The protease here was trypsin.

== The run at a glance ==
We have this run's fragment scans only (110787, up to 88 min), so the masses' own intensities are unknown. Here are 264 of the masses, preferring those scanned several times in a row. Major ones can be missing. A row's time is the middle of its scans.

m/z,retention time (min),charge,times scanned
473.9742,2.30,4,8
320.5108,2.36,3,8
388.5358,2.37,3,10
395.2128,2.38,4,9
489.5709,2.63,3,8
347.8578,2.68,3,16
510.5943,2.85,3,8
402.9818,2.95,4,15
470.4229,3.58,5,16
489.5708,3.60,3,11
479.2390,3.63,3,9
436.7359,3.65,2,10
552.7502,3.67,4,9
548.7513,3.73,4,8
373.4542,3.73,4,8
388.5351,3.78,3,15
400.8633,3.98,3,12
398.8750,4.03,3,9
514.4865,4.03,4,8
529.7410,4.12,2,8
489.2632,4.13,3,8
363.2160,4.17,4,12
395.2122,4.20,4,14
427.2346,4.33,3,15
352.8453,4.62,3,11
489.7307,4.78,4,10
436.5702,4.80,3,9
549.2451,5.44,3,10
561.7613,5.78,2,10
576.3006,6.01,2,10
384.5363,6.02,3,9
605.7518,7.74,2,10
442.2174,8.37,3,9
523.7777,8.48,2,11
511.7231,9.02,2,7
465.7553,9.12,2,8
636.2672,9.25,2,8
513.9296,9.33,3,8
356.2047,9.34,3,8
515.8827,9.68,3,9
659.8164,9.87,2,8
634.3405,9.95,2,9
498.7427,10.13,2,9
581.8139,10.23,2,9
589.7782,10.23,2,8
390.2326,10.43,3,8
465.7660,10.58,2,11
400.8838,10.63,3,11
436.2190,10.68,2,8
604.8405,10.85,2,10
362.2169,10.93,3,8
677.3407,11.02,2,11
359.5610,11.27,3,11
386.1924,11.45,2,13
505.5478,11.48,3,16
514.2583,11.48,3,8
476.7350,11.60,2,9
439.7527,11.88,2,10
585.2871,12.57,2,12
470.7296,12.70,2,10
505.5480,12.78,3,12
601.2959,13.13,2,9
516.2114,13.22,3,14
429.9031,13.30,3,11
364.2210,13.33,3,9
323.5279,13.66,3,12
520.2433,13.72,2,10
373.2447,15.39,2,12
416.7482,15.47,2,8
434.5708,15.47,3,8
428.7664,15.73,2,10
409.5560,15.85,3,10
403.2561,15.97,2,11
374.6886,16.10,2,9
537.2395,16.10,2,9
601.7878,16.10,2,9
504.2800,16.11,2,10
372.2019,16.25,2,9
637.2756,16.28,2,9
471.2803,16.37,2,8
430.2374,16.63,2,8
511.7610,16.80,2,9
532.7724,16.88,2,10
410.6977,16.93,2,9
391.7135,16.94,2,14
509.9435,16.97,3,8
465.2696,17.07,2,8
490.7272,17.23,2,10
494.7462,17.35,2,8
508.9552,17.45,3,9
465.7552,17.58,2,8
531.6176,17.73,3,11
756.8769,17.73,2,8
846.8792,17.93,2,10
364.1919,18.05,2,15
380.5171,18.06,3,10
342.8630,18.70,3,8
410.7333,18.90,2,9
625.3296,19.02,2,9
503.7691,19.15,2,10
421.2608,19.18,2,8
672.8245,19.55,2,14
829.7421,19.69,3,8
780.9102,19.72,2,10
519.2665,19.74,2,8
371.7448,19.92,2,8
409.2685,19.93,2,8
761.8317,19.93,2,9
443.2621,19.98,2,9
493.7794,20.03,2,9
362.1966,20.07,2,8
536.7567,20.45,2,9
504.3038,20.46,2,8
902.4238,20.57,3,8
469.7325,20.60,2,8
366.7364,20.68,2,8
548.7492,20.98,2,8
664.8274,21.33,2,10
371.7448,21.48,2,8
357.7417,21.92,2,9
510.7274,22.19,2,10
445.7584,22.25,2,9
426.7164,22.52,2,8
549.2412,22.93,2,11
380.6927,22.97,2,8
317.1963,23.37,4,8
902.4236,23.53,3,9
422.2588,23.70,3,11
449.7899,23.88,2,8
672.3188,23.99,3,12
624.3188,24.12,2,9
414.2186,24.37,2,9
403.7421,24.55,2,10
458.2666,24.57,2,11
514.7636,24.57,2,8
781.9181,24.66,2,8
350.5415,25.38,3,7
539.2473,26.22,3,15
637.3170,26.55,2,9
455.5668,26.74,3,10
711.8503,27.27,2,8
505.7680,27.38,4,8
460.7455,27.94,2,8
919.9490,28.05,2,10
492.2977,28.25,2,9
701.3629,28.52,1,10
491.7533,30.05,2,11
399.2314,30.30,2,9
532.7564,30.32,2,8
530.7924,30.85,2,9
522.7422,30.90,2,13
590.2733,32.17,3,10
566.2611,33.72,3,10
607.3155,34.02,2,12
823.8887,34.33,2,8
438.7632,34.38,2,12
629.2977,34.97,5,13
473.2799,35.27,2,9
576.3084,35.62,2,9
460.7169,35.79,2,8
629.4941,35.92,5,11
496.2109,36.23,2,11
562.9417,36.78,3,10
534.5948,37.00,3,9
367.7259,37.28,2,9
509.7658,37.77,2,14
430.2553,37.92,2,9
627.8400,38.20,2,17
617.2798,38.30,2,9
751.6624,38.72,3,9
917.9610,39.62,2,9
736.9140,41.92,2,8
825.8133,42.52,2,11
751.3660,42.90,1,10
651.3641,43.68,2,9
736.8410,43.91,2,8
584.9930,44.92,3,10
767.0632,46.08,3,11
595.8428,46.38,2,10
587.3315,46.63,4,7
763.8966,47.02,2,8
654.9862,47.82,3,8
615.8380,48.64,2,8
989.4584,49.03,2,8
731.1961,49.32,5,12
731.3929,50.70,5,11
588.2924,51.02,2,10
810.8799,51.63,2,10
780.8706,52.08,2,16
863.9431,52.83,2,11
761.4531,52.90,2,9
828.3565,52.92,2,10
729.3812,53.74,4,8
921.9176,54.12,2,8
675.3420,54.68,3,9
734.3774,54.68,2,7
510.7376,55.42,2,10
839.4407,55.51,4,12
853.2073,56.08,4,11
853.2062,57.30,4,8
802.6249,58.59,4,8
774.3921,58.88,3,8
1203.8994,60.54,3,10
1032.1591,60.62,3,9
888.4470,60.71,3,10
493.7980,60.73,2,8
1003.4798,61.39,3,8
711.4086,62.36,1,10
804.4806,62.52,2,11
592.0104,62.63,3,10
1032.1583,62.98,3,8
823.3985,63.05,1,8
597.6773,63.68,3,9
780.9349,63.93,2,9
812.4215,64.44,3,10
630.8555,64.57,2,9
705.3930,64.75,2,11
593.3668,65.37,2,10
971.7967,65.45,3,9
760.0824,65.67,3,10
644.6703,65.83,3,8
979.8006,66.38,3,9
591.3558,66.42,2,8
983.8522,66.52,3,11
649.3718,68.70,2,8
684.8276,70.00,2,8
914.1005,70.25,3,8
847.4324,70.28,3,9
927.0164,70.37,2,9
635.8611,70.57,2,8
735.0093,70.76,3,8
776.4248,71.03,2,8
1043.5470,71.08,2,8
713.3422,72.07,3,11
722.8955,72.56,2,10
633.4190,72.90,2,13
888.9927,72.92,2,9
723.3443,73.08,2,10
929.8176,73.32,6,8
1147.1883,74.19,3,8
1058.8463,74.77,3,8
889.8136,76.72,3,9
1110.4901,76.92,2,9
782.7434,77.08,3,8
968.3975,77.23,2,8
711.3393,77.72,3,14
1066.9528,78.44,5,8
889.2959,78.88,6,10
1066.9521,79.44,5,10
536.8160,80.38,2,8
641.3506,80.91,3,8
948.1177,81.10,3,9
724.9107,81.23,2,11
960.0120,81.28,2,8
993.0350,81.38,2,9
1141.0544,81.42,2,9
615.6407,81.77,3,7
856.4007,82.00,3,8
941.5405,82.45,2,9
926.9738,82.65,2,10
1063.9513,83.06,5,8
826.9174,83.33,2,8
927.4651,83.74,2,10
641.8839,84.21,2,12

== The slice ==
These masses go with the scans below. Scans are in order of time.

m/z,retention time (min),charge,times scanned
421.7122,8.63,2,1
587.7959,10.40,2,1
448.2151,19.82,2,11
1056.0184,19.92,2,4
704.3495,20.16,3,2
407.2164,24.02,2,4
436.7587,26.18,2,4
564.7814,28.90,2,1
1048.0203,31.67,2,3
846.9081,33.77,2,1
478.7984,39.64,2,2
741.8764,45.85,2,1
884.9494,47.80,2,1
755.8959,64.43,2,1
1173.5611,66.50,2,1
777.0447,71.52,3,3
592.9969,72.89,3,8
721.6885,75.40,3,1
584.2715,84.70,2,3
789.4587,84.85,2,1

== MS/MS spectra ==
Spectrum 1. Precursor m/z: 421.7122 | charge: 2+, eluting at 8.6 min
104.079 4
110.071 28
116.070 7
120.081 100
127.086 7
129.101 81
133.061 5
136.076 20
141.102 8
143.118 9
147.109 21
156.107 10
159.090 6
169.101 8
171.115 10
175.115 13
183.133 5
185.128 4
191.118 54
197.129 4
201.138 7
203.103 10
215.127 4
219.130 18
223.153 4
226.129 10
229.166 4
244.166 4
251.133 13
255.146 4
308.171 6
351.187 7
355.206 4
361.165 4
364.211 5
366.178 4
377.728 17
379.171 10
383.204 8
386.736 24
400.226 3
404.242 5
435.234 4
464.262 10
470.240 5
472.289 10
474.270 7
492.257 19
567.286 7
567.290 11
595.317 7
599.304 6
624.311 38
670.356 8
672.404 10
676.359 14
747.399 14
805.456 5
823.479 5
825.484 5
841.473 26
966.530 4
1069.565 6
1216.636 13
Assignments:
  133.06 y1 +N
  383.20 y3 +HL
  470.24 y4 +S
  567.29 y5 +P
  624.31 y6 +G
  366.18 y3-NH3
  191.12 a2
  379.17 int. GPSH
  435.23 int. PSHL
  110.07 Imm-H
  120.08 Imm-F
Likeliest peptide: AFGPSHLN (moderate, 80%)

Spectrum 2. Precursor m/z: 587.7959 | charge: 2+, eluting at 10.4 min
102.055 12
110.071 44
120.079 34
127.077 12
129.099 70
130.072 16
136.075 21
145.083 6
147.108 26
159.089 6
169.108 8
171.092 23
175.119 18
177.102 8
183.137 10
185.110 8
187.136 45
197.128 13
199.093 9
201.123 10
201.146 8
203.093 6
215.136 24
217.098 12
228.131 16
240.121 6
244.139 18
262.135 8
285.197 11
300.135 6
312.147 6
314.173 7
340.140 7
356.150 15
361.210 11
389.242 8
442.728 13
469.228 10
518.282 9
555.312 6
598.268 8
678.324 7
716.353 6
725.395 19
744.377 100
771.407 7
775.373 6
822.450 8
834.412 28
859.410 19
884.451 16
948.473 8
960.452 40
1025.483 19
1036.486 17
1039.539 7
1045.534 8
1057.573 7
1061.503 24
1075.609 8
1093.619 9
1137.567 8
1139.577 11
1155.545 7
Assignments:
  389.24 y3 +IEK
  518.28 y4 +E
  744.38 y6 +PE
  859.41 y7 +D
  960.45 y8 +T
  1061.50 y9 +T
  215.14 b2 +IT
  197.13 b2-H2O
  469.23 int. PEEI
  598.27 int. PEEIE
  102.06 Imm-E
Likeliest peptide: ITTDPEEIEK (very strong, 99%)

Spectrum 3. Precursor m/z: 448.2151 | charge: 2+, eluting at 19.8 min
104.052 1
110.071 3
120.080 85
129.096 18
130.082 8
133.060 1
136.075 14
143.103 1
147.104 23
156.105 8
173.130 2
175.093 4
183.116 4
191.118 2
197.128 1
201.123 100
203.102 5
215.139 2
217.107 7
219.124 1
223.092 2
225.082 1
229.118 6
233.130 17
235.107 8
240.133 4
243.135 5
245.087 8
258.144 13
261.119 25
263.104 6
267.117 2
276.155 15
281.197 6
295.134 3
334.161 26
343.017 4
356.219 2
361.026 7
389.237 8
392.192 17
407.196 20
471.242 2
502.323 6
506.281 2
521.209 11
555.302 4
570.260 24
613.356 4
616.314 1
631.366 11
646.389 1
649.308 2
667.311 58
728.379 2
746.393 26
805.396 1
Assignments:
  276.16 y2 +EK
  407.20 y3 +M
  570.26 y4 +Y
  667.31 y5 +P
  334.16 y5++
  229.12 b2 +DI
  258.14 y2-H2O
  201.12 a2
  521.21 int. PYME
  104.05 Imm-M
  136.08 Imm-Y
Likeliest peptide: DIPYMEK (weak, 40%)

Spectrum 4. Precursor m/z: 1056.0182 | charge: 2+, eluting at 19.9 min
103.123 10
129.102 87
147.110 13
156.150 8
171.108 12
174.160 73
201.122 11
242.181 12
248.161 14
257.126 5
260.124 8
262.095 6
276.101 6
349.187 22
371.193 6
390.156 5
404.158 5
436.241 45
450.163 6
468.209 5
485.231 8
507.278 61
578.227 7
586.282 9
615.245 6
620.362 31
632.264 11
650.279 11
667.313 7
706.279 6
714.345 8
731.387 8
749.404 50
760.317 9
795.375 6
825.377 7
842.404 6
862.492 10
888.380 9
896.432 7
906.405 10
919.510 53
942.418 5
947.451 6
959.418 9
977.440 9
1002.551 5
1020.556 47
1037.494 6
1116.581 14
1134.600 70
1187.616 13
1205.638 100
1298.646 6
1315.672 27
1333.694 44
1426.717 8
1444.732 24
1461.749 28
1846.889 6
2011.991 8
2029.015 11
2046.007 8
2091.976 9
Assignments:
  248.16 y2 +TK
  436.24 y4 +ST
  507.28 y5 +A
  620.36 y6 +I
  749.40 y7 +E
  862.49 y8 +I
  919.51 y9 +G
  1020.56 y10 +T
  1134.60 y11 +N
  1205.64 y12 +A
  1333.69 y13 +Q
  1461.75 y14 +Q
  731.39 y14++
  201.12 b2 +SL
  650.28 b6
  906.41 b8 +QQ
  977.44 b9 +A
  129.10 y1-H2O
  1002.55 y10-H2O
  1116.58 y11-H2O
  1187.62 y12-H2O
  1315.67 y13-H2O
  1444.73 y14-NH3
  896.43 y17-H2O++
  947.45 y18-NH3++
  371.19 b4-H2O
  485.23 b5-H2O
  586.28 b6-CH4SO
  632.26 b6-H2O
  714.35 b7-CH4SO
  842.40 b8-CH4SO
  888.38 b8-H2O
  959.42 b9-H2O
  257.13 int. QQ
  260.12 int. AST
  276.10 int. M(+15.99)Q
  404.16 int. M(+15.99)QQ
  450.16 int. TSNM(+15.99)
Likeliest peptide: SLTSNM(+15.99)QQANTGIEIASTTK (very strong, 99%)

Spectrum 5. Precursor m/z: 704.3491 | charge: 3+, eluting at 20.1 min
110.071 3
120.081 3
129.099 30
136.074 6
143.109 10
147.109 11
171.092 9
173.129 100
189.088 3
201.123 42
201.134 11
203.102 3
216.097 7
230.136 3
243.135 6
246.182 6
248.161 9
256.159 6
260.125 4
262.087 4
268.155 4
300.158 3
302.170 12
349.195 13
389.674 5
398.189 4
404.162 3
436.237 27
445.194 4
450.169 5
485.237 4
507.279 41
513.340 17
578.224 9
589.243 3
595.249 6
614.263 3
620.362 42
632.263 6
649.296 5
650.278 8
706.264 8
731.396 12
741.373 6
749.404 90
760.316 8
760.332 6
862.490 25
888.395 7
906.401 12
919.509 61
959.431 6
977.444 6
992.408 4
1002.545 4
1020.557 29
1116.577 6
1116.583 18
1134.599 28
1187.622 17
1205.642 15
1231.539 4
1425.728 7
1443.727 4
The same neutral mass as scan 4, at another charge and at about the same time. Shared peaks include that scan's y5, y6, y7, y8, y9, y10, y11 and y12.
Assignments:
  248.16 y2 +TK
  436.24 y4 +ST
  507.28 y5 +A
  620.36 y6 +I
  749.40 y7 +E
  862.49 y8 +I
  919.51 y9 +G
  1020.56 y10 +T
  1134.60 y11 +N
  1205.64 y12 +A
  201.12 b2 +SL
  302.17 b3 +T
  650.28 b6 +SNM(+15.99)
  906.40 b8 +QQ
  977.44 b9 +A
  731.40 y7-H2O
  1002.55 y10-H2O
  1116.58 y11-H2O
  1187.62 y12-H2O
  1443.73 y14-H2O
  485.24 b5-H2O
  632.26 b6-H2O
  760.33 b7-H2O
  888.40 b8-H2O
  959.43 b9-H2O
  1231.54 b12-H2O
  173.13 a2
  189.09 int. TS
  203.10 int. TT
  216.10 int. NT
  243.14 int. IE
  260.13 int. AST
  262.09 int. NM(+15.99)
  300.16 int. GIE
  404.16 int. M(+15.99)QQ
Likeliest peptide: SLTSNM(+15.99)QQANTGIEIASTTK (very strong, 99%)

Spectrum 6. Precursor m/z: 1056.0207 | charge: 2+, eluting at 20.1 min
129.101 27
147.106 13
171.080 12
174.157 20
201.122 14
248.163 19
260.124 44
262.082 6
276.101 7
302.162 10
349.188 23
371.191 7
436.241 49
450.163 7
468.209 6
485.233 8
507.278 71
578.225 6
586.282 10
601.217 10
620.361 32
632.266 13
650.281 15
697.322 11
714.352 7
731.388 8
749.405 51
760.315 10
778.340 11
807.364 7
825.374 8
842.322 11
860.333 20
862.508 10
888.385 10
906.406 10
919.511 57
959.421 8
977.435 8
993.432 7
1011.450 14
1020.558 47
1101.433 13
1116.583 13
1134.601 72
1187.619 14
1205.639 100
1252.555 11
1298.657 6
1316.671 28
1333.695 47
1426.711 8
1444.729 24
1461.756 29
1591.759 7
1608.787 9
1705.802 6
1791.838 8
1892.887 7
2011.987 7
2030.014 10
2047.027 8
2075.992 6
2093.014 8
The same neutral mass as scan 5, at another charge and at about the same time. Shared peaks include that scan's y4, y5, y6, y7, y9, y10, y11 and y12.
Assignments:
  248.16 y2 +TK
  436.24 y4 +ST
  507.28 y5 +A
  620.36 y6 +I
  749.41 y7 +E
  919.51 y9 +GI
  1020.56 y10 +T
  1134.60 y11 +N
  1205.64 y12 +A
  1333.70 y13 +Q
  1461.76 y14 +Q
  731.39 y14++
  1608.79 y15 +M(+15.99)
  201.12 b2 +SL
  650.28 b6
  778.34 b7 +Q
  906.41 b8 +Q
  977.44 b9 +A
  129.10 y1-H2O
  1116.58 y11-H2O
  1187.62 y12-H2O
  1316.67 y13-NH3
  1444.73 y14-NH3
  1591.76 y15-NH3
  1705.80 y16-NH3
  1892.89 y18-H2O
  371.19 b4-H2O
  485.23 b5-H2O
  586.28 b6-CH4SO
  632.27 b6-H2O
  888.39 b8-H2O
  959.42 b9-H2O
  260.12 int. AST
  276.10 int. M(+15.99)Q
  450.16 int. TSNM(+15.99)
Likeliest peptide: SLTSNM(+15.99)QQANTGIEIASTTK (very strong, 99%)

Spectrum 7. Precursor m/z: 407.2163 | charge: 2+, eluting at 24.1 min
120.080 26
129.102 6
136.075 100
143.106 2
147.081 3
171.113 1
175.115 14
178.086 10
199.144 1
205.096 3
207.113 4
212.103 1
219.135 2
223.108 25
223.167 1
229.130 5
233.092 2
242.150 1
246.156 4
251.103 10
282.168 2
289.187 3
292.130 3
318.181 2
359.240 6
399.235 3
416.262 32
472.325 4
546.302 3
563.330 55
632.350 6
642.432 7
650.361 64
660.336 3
Assignments:
  246.16 y2 +AR
  359.24 y3 +L
  416.26 y4 +G
  563.33 y5 +F
  282.17 y5++
  650.36 y6 +S
  251.10 b2 +YS
  229.13 y2-NH3
  399.24 y4-NH3
  546.30 y5-NH3
  632.35 y6-H2O
  233.09 b2-H2O
  223.11 a2
  171.11 int. GL
  205.10 int. FG
  242.15 int. GLA
  292.13 int. SFG
  318.18 int. FGL
  120.08 Imm-F
  136.08 Imm-Y
Likeliest peptide: YSFGLAR (very strong, 99%)

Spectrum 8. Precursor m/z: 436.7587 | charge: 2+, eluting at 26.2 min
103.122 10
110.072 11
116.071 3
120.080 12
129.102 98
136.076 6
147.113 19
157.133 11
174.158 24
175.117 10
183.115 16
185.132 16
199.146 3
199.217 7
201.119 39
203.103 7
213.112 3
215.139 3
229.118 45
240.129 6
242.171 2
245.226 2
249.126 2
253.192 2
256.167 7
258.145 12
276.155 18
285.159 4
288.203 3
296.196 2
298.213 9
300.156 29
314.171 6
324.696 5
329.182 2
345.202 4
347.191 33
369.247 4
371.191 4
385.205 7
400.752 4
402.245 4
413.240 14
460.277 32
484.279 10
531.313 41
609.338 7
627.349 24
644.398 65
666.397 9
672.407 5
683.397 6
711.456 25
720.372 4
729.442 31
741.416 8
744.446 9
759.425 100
Assignments:
  147.11 y1 +K
  276.16 y2 +E
  347.19 y3 +A
  460.28 y4 +L
  531.31 y5 +A
  644.40 y6 +L
  759.43 y7 +D
  229.12 b2 +ID
  413.24 b4 +LA
  129.10 y1-H2O
  258.15 y2-H2O
  329.18 y3-H2O
  741.42 y7-H2O
  256.17 int. ALA
  298.21 int. LAL
  300.16 int. DLA
  314.17 int. LAE
  369.25 int. LALA
Likeliest peptide: IDLALAEK (very strong, 99%)

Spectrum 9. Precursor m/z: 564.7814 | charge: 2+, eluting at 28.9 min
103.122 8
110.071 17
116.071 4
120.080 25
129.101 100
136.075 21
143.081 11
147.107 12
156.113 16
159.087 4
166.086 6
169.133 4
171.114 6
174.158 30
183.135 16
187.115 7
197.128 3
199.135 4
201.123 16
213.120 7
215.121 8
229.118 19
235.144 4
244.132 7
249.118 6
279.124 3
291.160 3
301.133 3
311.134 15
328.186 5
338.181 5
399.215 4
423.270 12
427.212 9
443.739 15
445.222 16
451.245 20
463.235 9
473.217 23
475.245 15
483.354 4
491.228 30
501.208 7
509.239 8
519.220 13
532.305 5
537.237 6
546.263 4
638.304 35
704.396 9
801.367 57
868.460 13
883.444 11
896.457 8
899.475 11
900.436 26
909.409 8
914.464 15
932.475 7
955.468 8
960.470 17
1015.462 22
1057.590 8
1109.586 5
Assignments:
  338.18 y2 +YR
  475.25 y3 +H
  638.30 y4 +Y
  801.37 y5 +Y
  900.44 y6 +V
  1015.46 y7 +D
  229.12 b2 +LD
  328.19 b3 +V
  201.12 a2
  110.07 Imm-H
  136.08 Imm-Y
Likeliest peptide: LDVYYHYR (strong, 90%)

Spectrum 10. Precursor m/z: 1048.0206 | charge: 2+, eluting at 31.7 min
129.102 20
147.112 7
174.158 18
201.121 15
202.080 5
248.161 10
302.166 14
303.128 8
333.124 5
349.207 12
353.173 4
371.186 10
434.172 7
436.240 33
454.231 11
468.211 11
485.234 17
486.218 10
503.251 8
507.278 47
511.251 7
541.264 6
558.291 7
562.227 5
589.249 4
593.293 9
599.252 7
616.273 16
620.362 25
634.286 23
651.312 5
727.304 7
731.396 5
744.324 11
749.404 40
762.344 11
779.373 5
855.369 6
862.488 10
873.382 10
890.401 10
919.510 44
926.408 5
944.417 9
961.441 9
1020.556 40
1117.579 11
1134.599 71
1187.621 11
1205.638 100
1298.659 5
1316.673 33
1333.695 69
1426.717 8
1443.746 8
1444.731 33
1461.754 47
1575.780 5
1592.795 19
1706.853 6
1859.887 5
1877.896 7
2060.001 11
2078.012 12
Compared with scan 4, this peptide measures about 16.00 Da lighter. The peaks in common include that scan's y7, y8, y9, y10, y11, y12, y13 and y14. Moved by the same mass: that scan's b6 to 634.29, b8 to 890.40, b9 to 961.44.
Assignments:
  147.11 y1 +K
  248.16 y2 +T
  349.21 y3 +T
  436.24 y4 +S
  507.28 y5 +A
  620.36 y6 +I
  749.40 y7 +E
  862.49 y8 +I
  919.51 y9 +G
  1020.56 y10 +T
  1134.60 y11 +N
  1205.64 y12 +A
  1333.70 y13 +Q
  1461.75 y14 +Q
  1592.80 y15 +M
  201.12 b2 +SL
  503.25 b5 +TSN
  634.29 b6 +M
  762.34 b7 +Q
  890.40 b8 +Q
  961.44 b9 +A
  129.10 y1-H2O
  731.40 y7-H2O
  1117.58 y11-NH3
  1187.62 y12-H2O
  1316.67 y13-NH3
  1443.75 y14-H2O
  1444.73 y14-NH3
  1575.78 y15-NH3
  1877.90 y18-NH3
  485.23 b5-H2O
  486.22 b5-NH3
  616.27 b6-H2O
  873.38 b8-NH3
  944.42 b9-NH3
  202.08 int. SN
  303.13 int. TSN
  333.12 int. SNM
  434.17 int. TSNM
Likeliest peptide: SLTSNMQQANTGIEIASTTK (very strong, 99%)

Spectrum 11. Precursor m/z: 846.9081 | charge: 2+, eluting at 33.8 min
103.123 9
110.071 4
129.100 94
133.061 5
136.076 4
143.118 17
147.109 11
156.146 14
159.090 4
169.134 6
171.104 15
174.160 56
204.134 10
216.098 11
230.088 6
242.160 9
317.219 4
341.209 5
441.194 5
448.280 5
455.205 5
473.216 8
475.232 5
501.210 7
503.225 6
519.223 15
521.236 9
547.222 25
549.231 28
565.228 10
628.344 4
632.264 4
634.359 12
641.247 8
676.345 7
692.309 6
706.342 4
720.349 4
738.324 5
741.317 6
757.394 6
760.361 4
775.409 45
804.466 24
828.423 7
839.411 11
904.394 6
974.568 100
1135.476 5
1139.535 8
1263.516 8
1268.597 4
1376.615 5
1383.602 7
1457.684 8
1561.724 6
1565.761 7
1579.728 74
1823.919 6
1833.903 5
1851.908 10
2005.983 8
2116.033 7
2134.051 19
Assignments:
  204.13 y2 +GK
  317.22 y3 +L
  676.35 y6 +CQQ
  839.41 y7 +Y
  1139.54 y9 +YH
  1268.60 y10 +E
  1383.60 y11 +D
  692.31 y11++
  1579.73 y13 +PV
  1376.62 b11
  1561.72 y13-H2O
  110.07 Imm-H
  136.08 Imm-Y
Likeliest peptide: IPVDEYHYCQQLGK (very strong, 99%)

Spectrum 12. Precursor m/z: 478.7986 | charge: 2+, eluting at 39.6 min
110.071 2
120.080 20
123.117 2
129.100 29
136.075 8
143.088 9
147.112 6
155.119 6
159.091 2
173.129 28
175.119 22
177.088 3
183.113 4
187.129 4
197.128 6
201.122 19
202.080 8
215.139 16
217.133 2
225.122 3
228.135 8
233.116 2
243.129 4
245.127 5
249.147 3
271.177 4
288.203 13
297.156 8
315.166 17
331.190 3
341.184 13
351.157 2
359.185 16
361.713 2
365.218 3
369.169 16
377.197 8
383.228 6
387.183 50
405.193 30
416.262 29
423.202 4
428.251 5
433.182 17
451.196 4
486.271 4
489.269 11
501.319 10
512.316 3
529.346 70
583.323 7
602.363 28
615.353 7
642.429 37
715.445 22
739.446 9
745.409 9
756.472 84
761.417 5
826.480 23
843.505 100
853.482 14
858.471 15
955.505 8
Assignments:
  175.12 y1 +R
  288.20 y2 +L
  416.26 y3 +Q
  529.35 y4 +L
  642.43 y5 +L
  756.47 y6 +N
  843.51 y7 +S
  201.12 b2 +LS
  315.17 b3 +N
  428.25 b4 +L
  271.18 y2-NH3
  512.32 y4-NH3
  739.45 y6-NH3
  826.48 y7-NH3
  183.11 b2-H2O
  297.16 b3-H2O
  173.13 a2
  228.14 int. NL
Likeliest peptide: LSNLLQLR (very strong, 99%)

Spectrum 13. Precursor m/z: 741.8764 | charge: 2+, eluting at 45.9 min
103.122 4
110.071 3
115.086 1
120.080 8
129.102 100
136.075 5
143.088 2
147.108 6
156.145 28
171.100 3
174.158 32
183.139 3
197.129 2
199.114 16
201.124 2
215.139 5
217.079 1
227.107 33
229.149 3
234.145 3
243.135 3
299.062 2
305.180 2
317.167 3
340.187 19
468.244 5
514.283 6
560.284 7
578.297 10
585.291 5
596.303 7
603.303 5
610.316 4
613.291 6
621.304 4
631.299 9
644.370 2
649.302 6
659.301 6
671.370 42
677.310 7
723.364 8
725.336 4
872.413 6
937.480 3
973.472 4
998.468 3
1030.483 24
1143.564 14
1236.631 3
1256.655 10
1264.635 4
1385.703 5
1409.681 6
Assignments:
  234.15 y2 +SK
  305.18 y3 +A
  468.24 y4 +Y
  725.34 y6 +QE
  872.41 y7 +F
  973.47 y8 +T
  1030.48 y9 +G
  1143.56 y10 +L
  1256.66 y11 +L
  1385.70 y12 +E
  227.11 b2 +PE
  340.19 b3 +L
  129.10 y1-H2O
  998.47 b9-NH3
  120.08 Imm-F
  136.08 Imm-Y
Likeliest peptide: PELLGTFQEYASK (very strong, 98%)

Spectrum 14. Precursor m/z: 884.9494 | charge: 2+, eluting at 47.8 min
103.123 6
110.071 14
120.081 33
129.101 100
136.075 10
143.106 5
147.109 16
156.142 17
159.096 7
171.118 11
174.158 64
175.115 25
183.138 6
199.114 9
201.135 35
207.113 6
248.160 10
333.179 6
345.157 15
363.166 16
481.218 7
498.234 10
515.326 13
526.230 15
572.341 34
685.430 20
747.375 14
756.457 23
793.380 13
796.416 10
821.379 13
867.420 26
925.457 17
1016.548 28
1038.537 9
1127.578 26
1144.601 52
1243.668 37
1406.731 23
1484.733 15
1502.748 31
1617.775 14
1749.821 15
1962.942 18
Assignments:
  248.16 y2 +TK
  515.33 y5 +GPL
  572.34 y6 +G
  685.43 y7 +L
  756.46 y8 +A
  1016.55 y10 +EM
  1144.60 y11 +Q
  1243.67 y12 +V
  1406.73 y13 +Y
  363.17 b3 +FSQ
  526.23 b4 +Y
  129.10 y1-H2O
  1127.58 y11-NH3
  345.16 b3-H2O
  207.11 a2
  498.23 a4
  120.08 Imm-F
  136.08 Imm-Y
Likeliest peptide: FSQYVQEMALGGPLTK (very strong, 99%)

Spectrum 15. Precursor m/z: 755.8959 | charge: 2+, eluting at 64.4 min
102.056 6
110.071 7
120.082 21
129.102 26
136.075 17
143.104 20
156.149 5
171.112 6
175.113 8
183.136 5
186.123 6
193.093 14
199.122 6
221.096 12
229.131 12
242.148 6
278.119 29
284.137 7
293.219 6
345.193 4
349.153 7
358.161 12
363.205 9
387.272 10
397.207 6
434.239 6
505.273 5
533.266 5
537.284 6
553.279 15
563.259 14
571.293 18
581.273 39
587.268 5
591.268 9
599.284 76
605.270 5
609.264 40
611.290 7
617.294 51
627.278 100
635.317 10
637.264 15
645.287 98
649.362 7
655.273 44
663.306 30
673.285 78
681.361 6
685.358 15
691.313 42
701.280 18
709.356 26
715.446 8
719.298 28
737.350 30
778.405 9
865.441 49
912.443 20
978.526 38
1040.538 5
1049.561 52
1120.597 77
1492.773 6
Assignments:
  387.27 y3 +VIR
  649.36 y5 +FD
  778.41 y6 +E
  865.44 y7 +S
  978.53 y8 +L
  1049.56 y9 +A
  1120.60 y10 +A
  221.10 b2 +GY
  278.12 b3 +G
  533.27 b6 +IAA
  505.27 a6
  242.15 int. GIA
  102.06 Imm-E
  120.08 Imm-F
  136.08 Imm-Y
Likeliest peptide: GYGIAALSEFDVIR (very strong, 99%)

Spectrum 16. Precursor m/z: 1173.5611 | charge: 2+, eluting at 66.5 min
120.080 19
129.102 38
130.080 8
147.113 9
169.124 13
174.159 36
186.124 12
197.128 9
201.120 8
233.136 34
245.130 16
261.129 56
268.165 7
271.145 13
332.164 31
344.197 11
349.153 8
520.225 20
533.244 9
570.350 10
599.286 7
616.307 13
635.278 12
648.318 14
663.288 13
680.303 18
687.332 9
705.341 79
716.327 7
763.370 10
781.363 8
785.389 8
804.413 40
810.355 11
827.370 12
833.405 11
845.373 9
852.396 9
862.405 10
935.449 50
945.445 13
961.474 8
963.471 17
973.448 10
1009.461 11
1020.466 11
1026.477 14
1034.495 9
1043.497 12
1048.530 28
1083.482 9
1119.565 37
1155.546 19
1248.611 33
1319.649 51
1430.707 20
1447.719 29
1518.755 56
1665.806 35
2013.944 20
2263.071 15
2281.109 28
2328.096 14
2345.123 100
Assignments:
  147.11 y1 +K
  520.23 y4 +DEE
  648.32 y5 +K
  705.34 y6 +G
  804.41 y7 +V
  935.45 y8 +M
  1048.53 y9 +L
  1119.57 y10 +A
  1248.61 y11 +E
  1319.65 y12 +A
  1447.72 y13 +Q
  1518.76 y14 +A
  1665.81 y15 +F
  833.41 y15++
  2013.94 y18 +SNF
  261.13 b2 +M(+15.99)L
  332.16 b3 +A
  533.24 b5 +SN
  680.30 b6 +F
  827.37 b7 +F
  1026.48 b9 +AQ
  129.10 y1-H2O
  687.33 y6-H2O
  616.31 y11-NH3++
  1430.71 y13-NH3
  1034.50 y19-NH3++
  197.13 b2-CH4SO
  268.17 b3-CH4SO
  663.29 b6-NH3
  810.36 b7-NH3
  1009.46 b9-NH3
  233.14 a2
  2345.12 precursor
  186.12 int. GK
  245.13 int. LM
  344.20 int. LMV
  120.08 Imm-F
Likeliest peptide: M(+15.99)LASNFFAQAEALMVGKDEEK at M+1 (very strong, 99%)

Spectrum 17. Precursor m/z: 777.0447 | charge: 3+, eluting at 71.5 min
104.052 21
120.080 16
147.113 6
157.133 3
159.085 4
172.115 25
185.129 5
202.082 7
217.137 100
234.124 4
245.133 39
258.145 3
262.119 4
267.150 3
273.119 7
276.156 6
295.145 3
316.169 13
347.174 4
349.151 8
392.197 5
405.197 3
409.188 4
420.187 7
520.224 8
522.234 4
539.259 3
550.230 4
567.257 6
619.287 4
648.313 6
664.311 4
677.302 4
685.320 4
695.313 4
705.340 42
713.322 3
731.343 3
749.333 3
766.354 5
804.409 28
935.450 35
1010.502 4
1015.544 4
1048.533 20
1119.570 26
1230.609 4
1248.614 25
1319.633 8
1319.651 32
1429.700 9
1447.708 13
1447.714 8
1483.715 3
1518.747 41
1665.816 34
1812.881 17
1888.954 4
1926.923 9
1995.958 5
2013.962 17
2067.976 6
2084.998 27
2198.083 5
Assignments:
  147.11 y1 +K
  276.16 y2 +E
  405.20 y3 +E
  520.22 y4 +D
  648.31 y5 +K
  705.34 y6 +G
  804.41 y7 +V
  935.45 y8 +M
  1048.53 y9 +L
  1119.57 y10 +A
  1248.61 y11 +E
  1319.65 y12 +A
  1447.71 y13 +Q
  1518.75 y14 +A
  1665.82 y15 +F
  1812.88 y16 +F
  1926.92 y17 +N
  2013.96 y18 +S
  2085.00 y19 +A
  2198.08 y20 +L
  245.13 b2 +ML
  316.17 b3 +A
  664.31 b6 +SNF
  258.15 y2-H2O
  1230.61 y11-H2O
  1429.70 y13-H2O
  1995.96 y18-H2O
  2067.98 y19-NH3
  217.14 a2
  157.13 int. LA-CO
  185.13 int. LA
  202.08 int. SN
  234.12 int. NF-CO
  262.12 int. NF
  267.15 int. FF-CO
  273.12 int. ASN
  295.15 int. FF
  349.15 int. SNF
  409.19 int. NFF
  420.19 int. ASNF
  104.05 Imm-M
  120.08 Imm-F
Likeliest peptide: MLASNFFAQAEALMVGKDEEK (very strong, 99%)

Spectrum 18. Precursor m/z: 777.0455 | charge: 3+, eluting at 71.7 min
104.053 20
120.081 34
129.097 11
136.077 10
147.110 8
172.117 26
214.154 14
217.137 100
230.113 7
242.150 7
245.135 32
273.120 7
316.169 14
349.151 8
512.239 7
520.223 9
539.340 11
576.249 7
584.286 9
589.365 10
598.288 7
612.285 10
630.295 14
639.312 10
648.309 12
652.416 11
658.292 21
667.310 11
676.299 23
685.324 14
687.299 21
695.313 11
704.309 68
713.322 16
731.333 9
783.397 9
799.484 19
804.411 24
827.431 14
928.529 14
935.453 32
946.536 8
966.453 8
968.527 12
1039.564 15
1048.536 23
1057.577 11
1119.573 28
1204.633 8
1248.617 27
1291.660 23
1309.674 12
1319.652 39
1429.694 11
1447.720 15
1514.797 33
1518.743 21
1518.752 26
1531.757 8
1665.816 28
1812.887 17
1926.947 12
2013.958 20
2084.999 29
Same precursor as scan 17 and at about the same time. Recurring here: scan 17's y11, y12, y13, y14, y15, y16, y18 and y19.
Assignments:
  147.11 y1 +K
  520.22 y4 +DEE
  804.41 y7 +VGK
  935.45 y8 +M
  1048.54 y9 +L
  1119.57 y10 +A
  1248.62 y11 +E
  1319.65 y12 +A
  1447.72 y13 +Q
  1518.74 y14 +A
  1665.82 y15 +F
  1812.89 y16 +F
  2013.96 y18 +SN
  2085.00 y19 +A
  245.14 b2 +ML
  316.17 b3 +A
  1429.69 y13-H2O
  217.14 a2
  273.12 int. ASN
  349.15 int. SNF
  104.05 Imm-M
  120.08 Imm-F
Likeliest peptide: MLASNFFAQAEALMVGKDEEK (very strong, 99%)

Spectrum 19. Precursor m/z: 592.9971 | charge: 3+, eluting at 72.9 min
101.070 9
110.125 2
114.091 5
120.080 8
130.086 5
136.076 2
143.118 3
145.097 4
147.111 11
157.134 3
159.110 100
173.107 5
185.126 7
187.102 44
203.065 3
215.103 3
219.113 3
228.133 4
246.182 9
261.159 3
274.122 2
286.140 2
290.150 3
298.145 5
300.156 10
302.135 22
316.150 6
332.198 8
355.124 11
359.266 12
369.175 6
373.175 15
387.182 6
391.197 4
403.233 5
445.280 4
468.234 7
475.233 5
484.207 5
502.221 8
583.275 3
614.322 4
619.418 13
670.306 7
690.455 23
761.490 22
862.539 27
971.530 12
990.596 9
Assignments: no assignments
Likeliest peptide: unknown

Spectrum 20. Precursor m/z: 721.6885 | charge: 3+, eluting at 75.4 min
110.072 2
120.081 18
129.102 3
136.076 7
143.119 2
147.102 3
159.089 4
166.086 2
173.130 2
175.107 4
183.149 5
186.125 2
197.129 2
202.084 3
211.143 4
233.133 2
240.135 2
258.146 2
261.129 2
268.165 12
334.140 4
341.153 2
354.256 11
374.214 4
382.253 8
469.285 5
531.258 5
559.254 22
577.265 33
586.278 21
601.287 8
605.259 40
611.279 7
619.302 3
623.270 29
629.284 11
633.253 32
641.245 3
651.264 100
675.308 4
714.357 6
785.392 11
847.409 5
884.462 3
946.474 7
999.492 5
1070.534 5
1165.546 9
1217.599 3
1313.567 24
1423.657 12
Assignments:
  714.36 y6
  785.39 y7 +A
  884.46 y8 +V
  999.49 y9 +D
  1070.53 y10 +A
  1217.60 y11 +F
  261.13 b2 +M(+15.99)L
  374.21 b3 +I
  847.41 b8
  946.47 b9 +V
  197.13 b2-CH4SO
  233.13 a2
  120.08 Imm-F
Likeliest peptide: M(+15.99)LIGMVDAVFADVAQPDQAR (strong, 85%) or MLIGM(+15.99)VDAVFADVAQPDQAR (very weak, 5%)
Localization is not certain.

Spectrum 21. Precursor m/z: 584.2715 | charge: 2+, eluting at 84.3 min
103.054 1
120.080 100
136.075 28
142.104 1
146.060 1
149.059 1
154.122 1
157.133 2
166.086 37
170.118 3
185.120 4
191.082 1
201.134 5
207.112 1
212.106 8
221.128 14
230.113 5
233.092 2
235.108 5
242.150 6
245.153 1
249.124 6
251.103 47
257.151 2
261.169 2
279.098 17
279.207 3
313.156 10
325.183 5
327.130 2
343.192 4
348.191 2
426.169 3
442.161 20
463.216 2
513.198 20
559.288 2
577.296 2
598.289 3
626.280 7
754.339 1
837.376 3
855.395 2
Assignments:
  166.09 y1 +F
  313.16 y2 +F
  279.10 b2 +DY
  442.16 b3 +Y
  513.20 b4 +A
  626.28 b5 +L
  754.34 b6 +Q
  855.40 b7 +T
  837.38 b7-H2O
  251.10 a2
  598.29 a5
  207.11 int. YA-CO
  221.13 int. TF-CO
  230.11 int. QT
  235.11 int. YA
  242.15 int. LQ
  249.12 int. TF
  348.19 int. YAL
  120.08 Imm-F
  136.08 Imm-Y
Likeliest peptide: DYYALQTFF (very strong, 99%)

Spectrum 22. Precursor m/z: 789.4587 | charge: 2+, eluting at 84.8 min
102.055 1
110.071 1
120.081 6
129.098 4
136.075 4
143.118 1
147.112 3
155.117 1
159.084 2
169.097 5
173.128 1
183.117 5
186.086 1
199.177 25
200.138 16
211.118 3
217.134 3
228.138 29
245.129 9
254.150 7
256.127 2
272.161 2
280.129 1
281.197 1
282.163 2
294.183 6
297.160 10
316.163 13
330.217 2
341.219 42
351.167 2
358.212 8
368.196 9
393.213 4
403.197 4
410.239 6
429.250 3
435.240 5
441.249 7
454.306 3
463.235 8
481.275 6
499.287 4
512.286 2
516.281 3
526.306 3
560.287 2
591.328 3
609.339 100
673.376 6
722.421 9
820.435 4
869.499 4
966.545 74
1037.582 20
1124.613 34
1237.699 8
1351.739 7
Assignments:
  147.11 y1 +K
  294.18 y2 +F
  441.25 y3 +F
  512.29 y4 +A
  609.34 y5 +P
  722.42 y6 +I
  869.50 y7 +F
  966.55 y8 +P
  1037.58 y9 +A
  1124.61 y10 +S
  1237.70 y11 +L
  1351.74 y12 +N
  341.22 b3 +ILN
  454.31 b4 +L
  169.10 int. AP
  217.13 int. PF-CO
  245.13 int. PF
  254.15 int. LSA-H2O
  256.13 int. SAP
  272.16 int. LSA
  316.16 int. APF
  358.21 int. PFI
  403.20 int. SAPF
  429.25 int. APFI
  463.24 int. PAFF
  526.31 int. PFIPA
  120.08 Imm-F
Likeliest peptide: ILNLSAPFIPAFFK (very strong, 99%)

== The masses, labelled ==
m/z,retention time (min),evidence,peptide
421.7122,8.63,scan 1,AFGPSHLN (uncertain)
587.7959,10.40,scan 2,ITTDPEEIEK
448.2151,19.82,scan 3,DIPYMEK (only a guess)
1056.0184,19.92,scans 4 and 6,SLTSNM(+15.99)QQANTGIEIASTTK
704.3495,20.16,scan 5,SLTSNM(+15.99)QQANTGIEIASTTK
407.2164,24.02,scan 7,YSFGLAR
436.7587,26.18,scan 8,IDLALAEK
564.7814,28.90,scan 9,LDVYYHYR
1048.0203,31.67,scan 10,SLTSNMQQANTGIEIASTTK
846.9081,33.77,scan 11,IPVDEYHYCQQLGK
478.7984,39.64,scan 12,LSNLLQLR
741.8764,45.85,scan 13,PELLGTFQEYASK
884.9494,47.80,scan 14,FSQYVQEMALGGPLTK
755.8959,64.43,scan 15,GYGIAALSEFDVIR
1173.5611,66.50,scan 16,M(+15.99)LASNFFAQAEALMVGKDEEK at M+1
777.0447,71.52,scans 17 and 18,MLASNFFAQAEALMVGKDEEK
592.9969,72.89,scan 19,no label
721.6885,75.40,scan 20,M(+15.99)LIGMVDAVFADVAQPDQAR (site uncertain)
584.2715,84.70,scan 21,DYYALQTFF
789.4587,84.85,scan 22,ILNLSAPFIPAFFK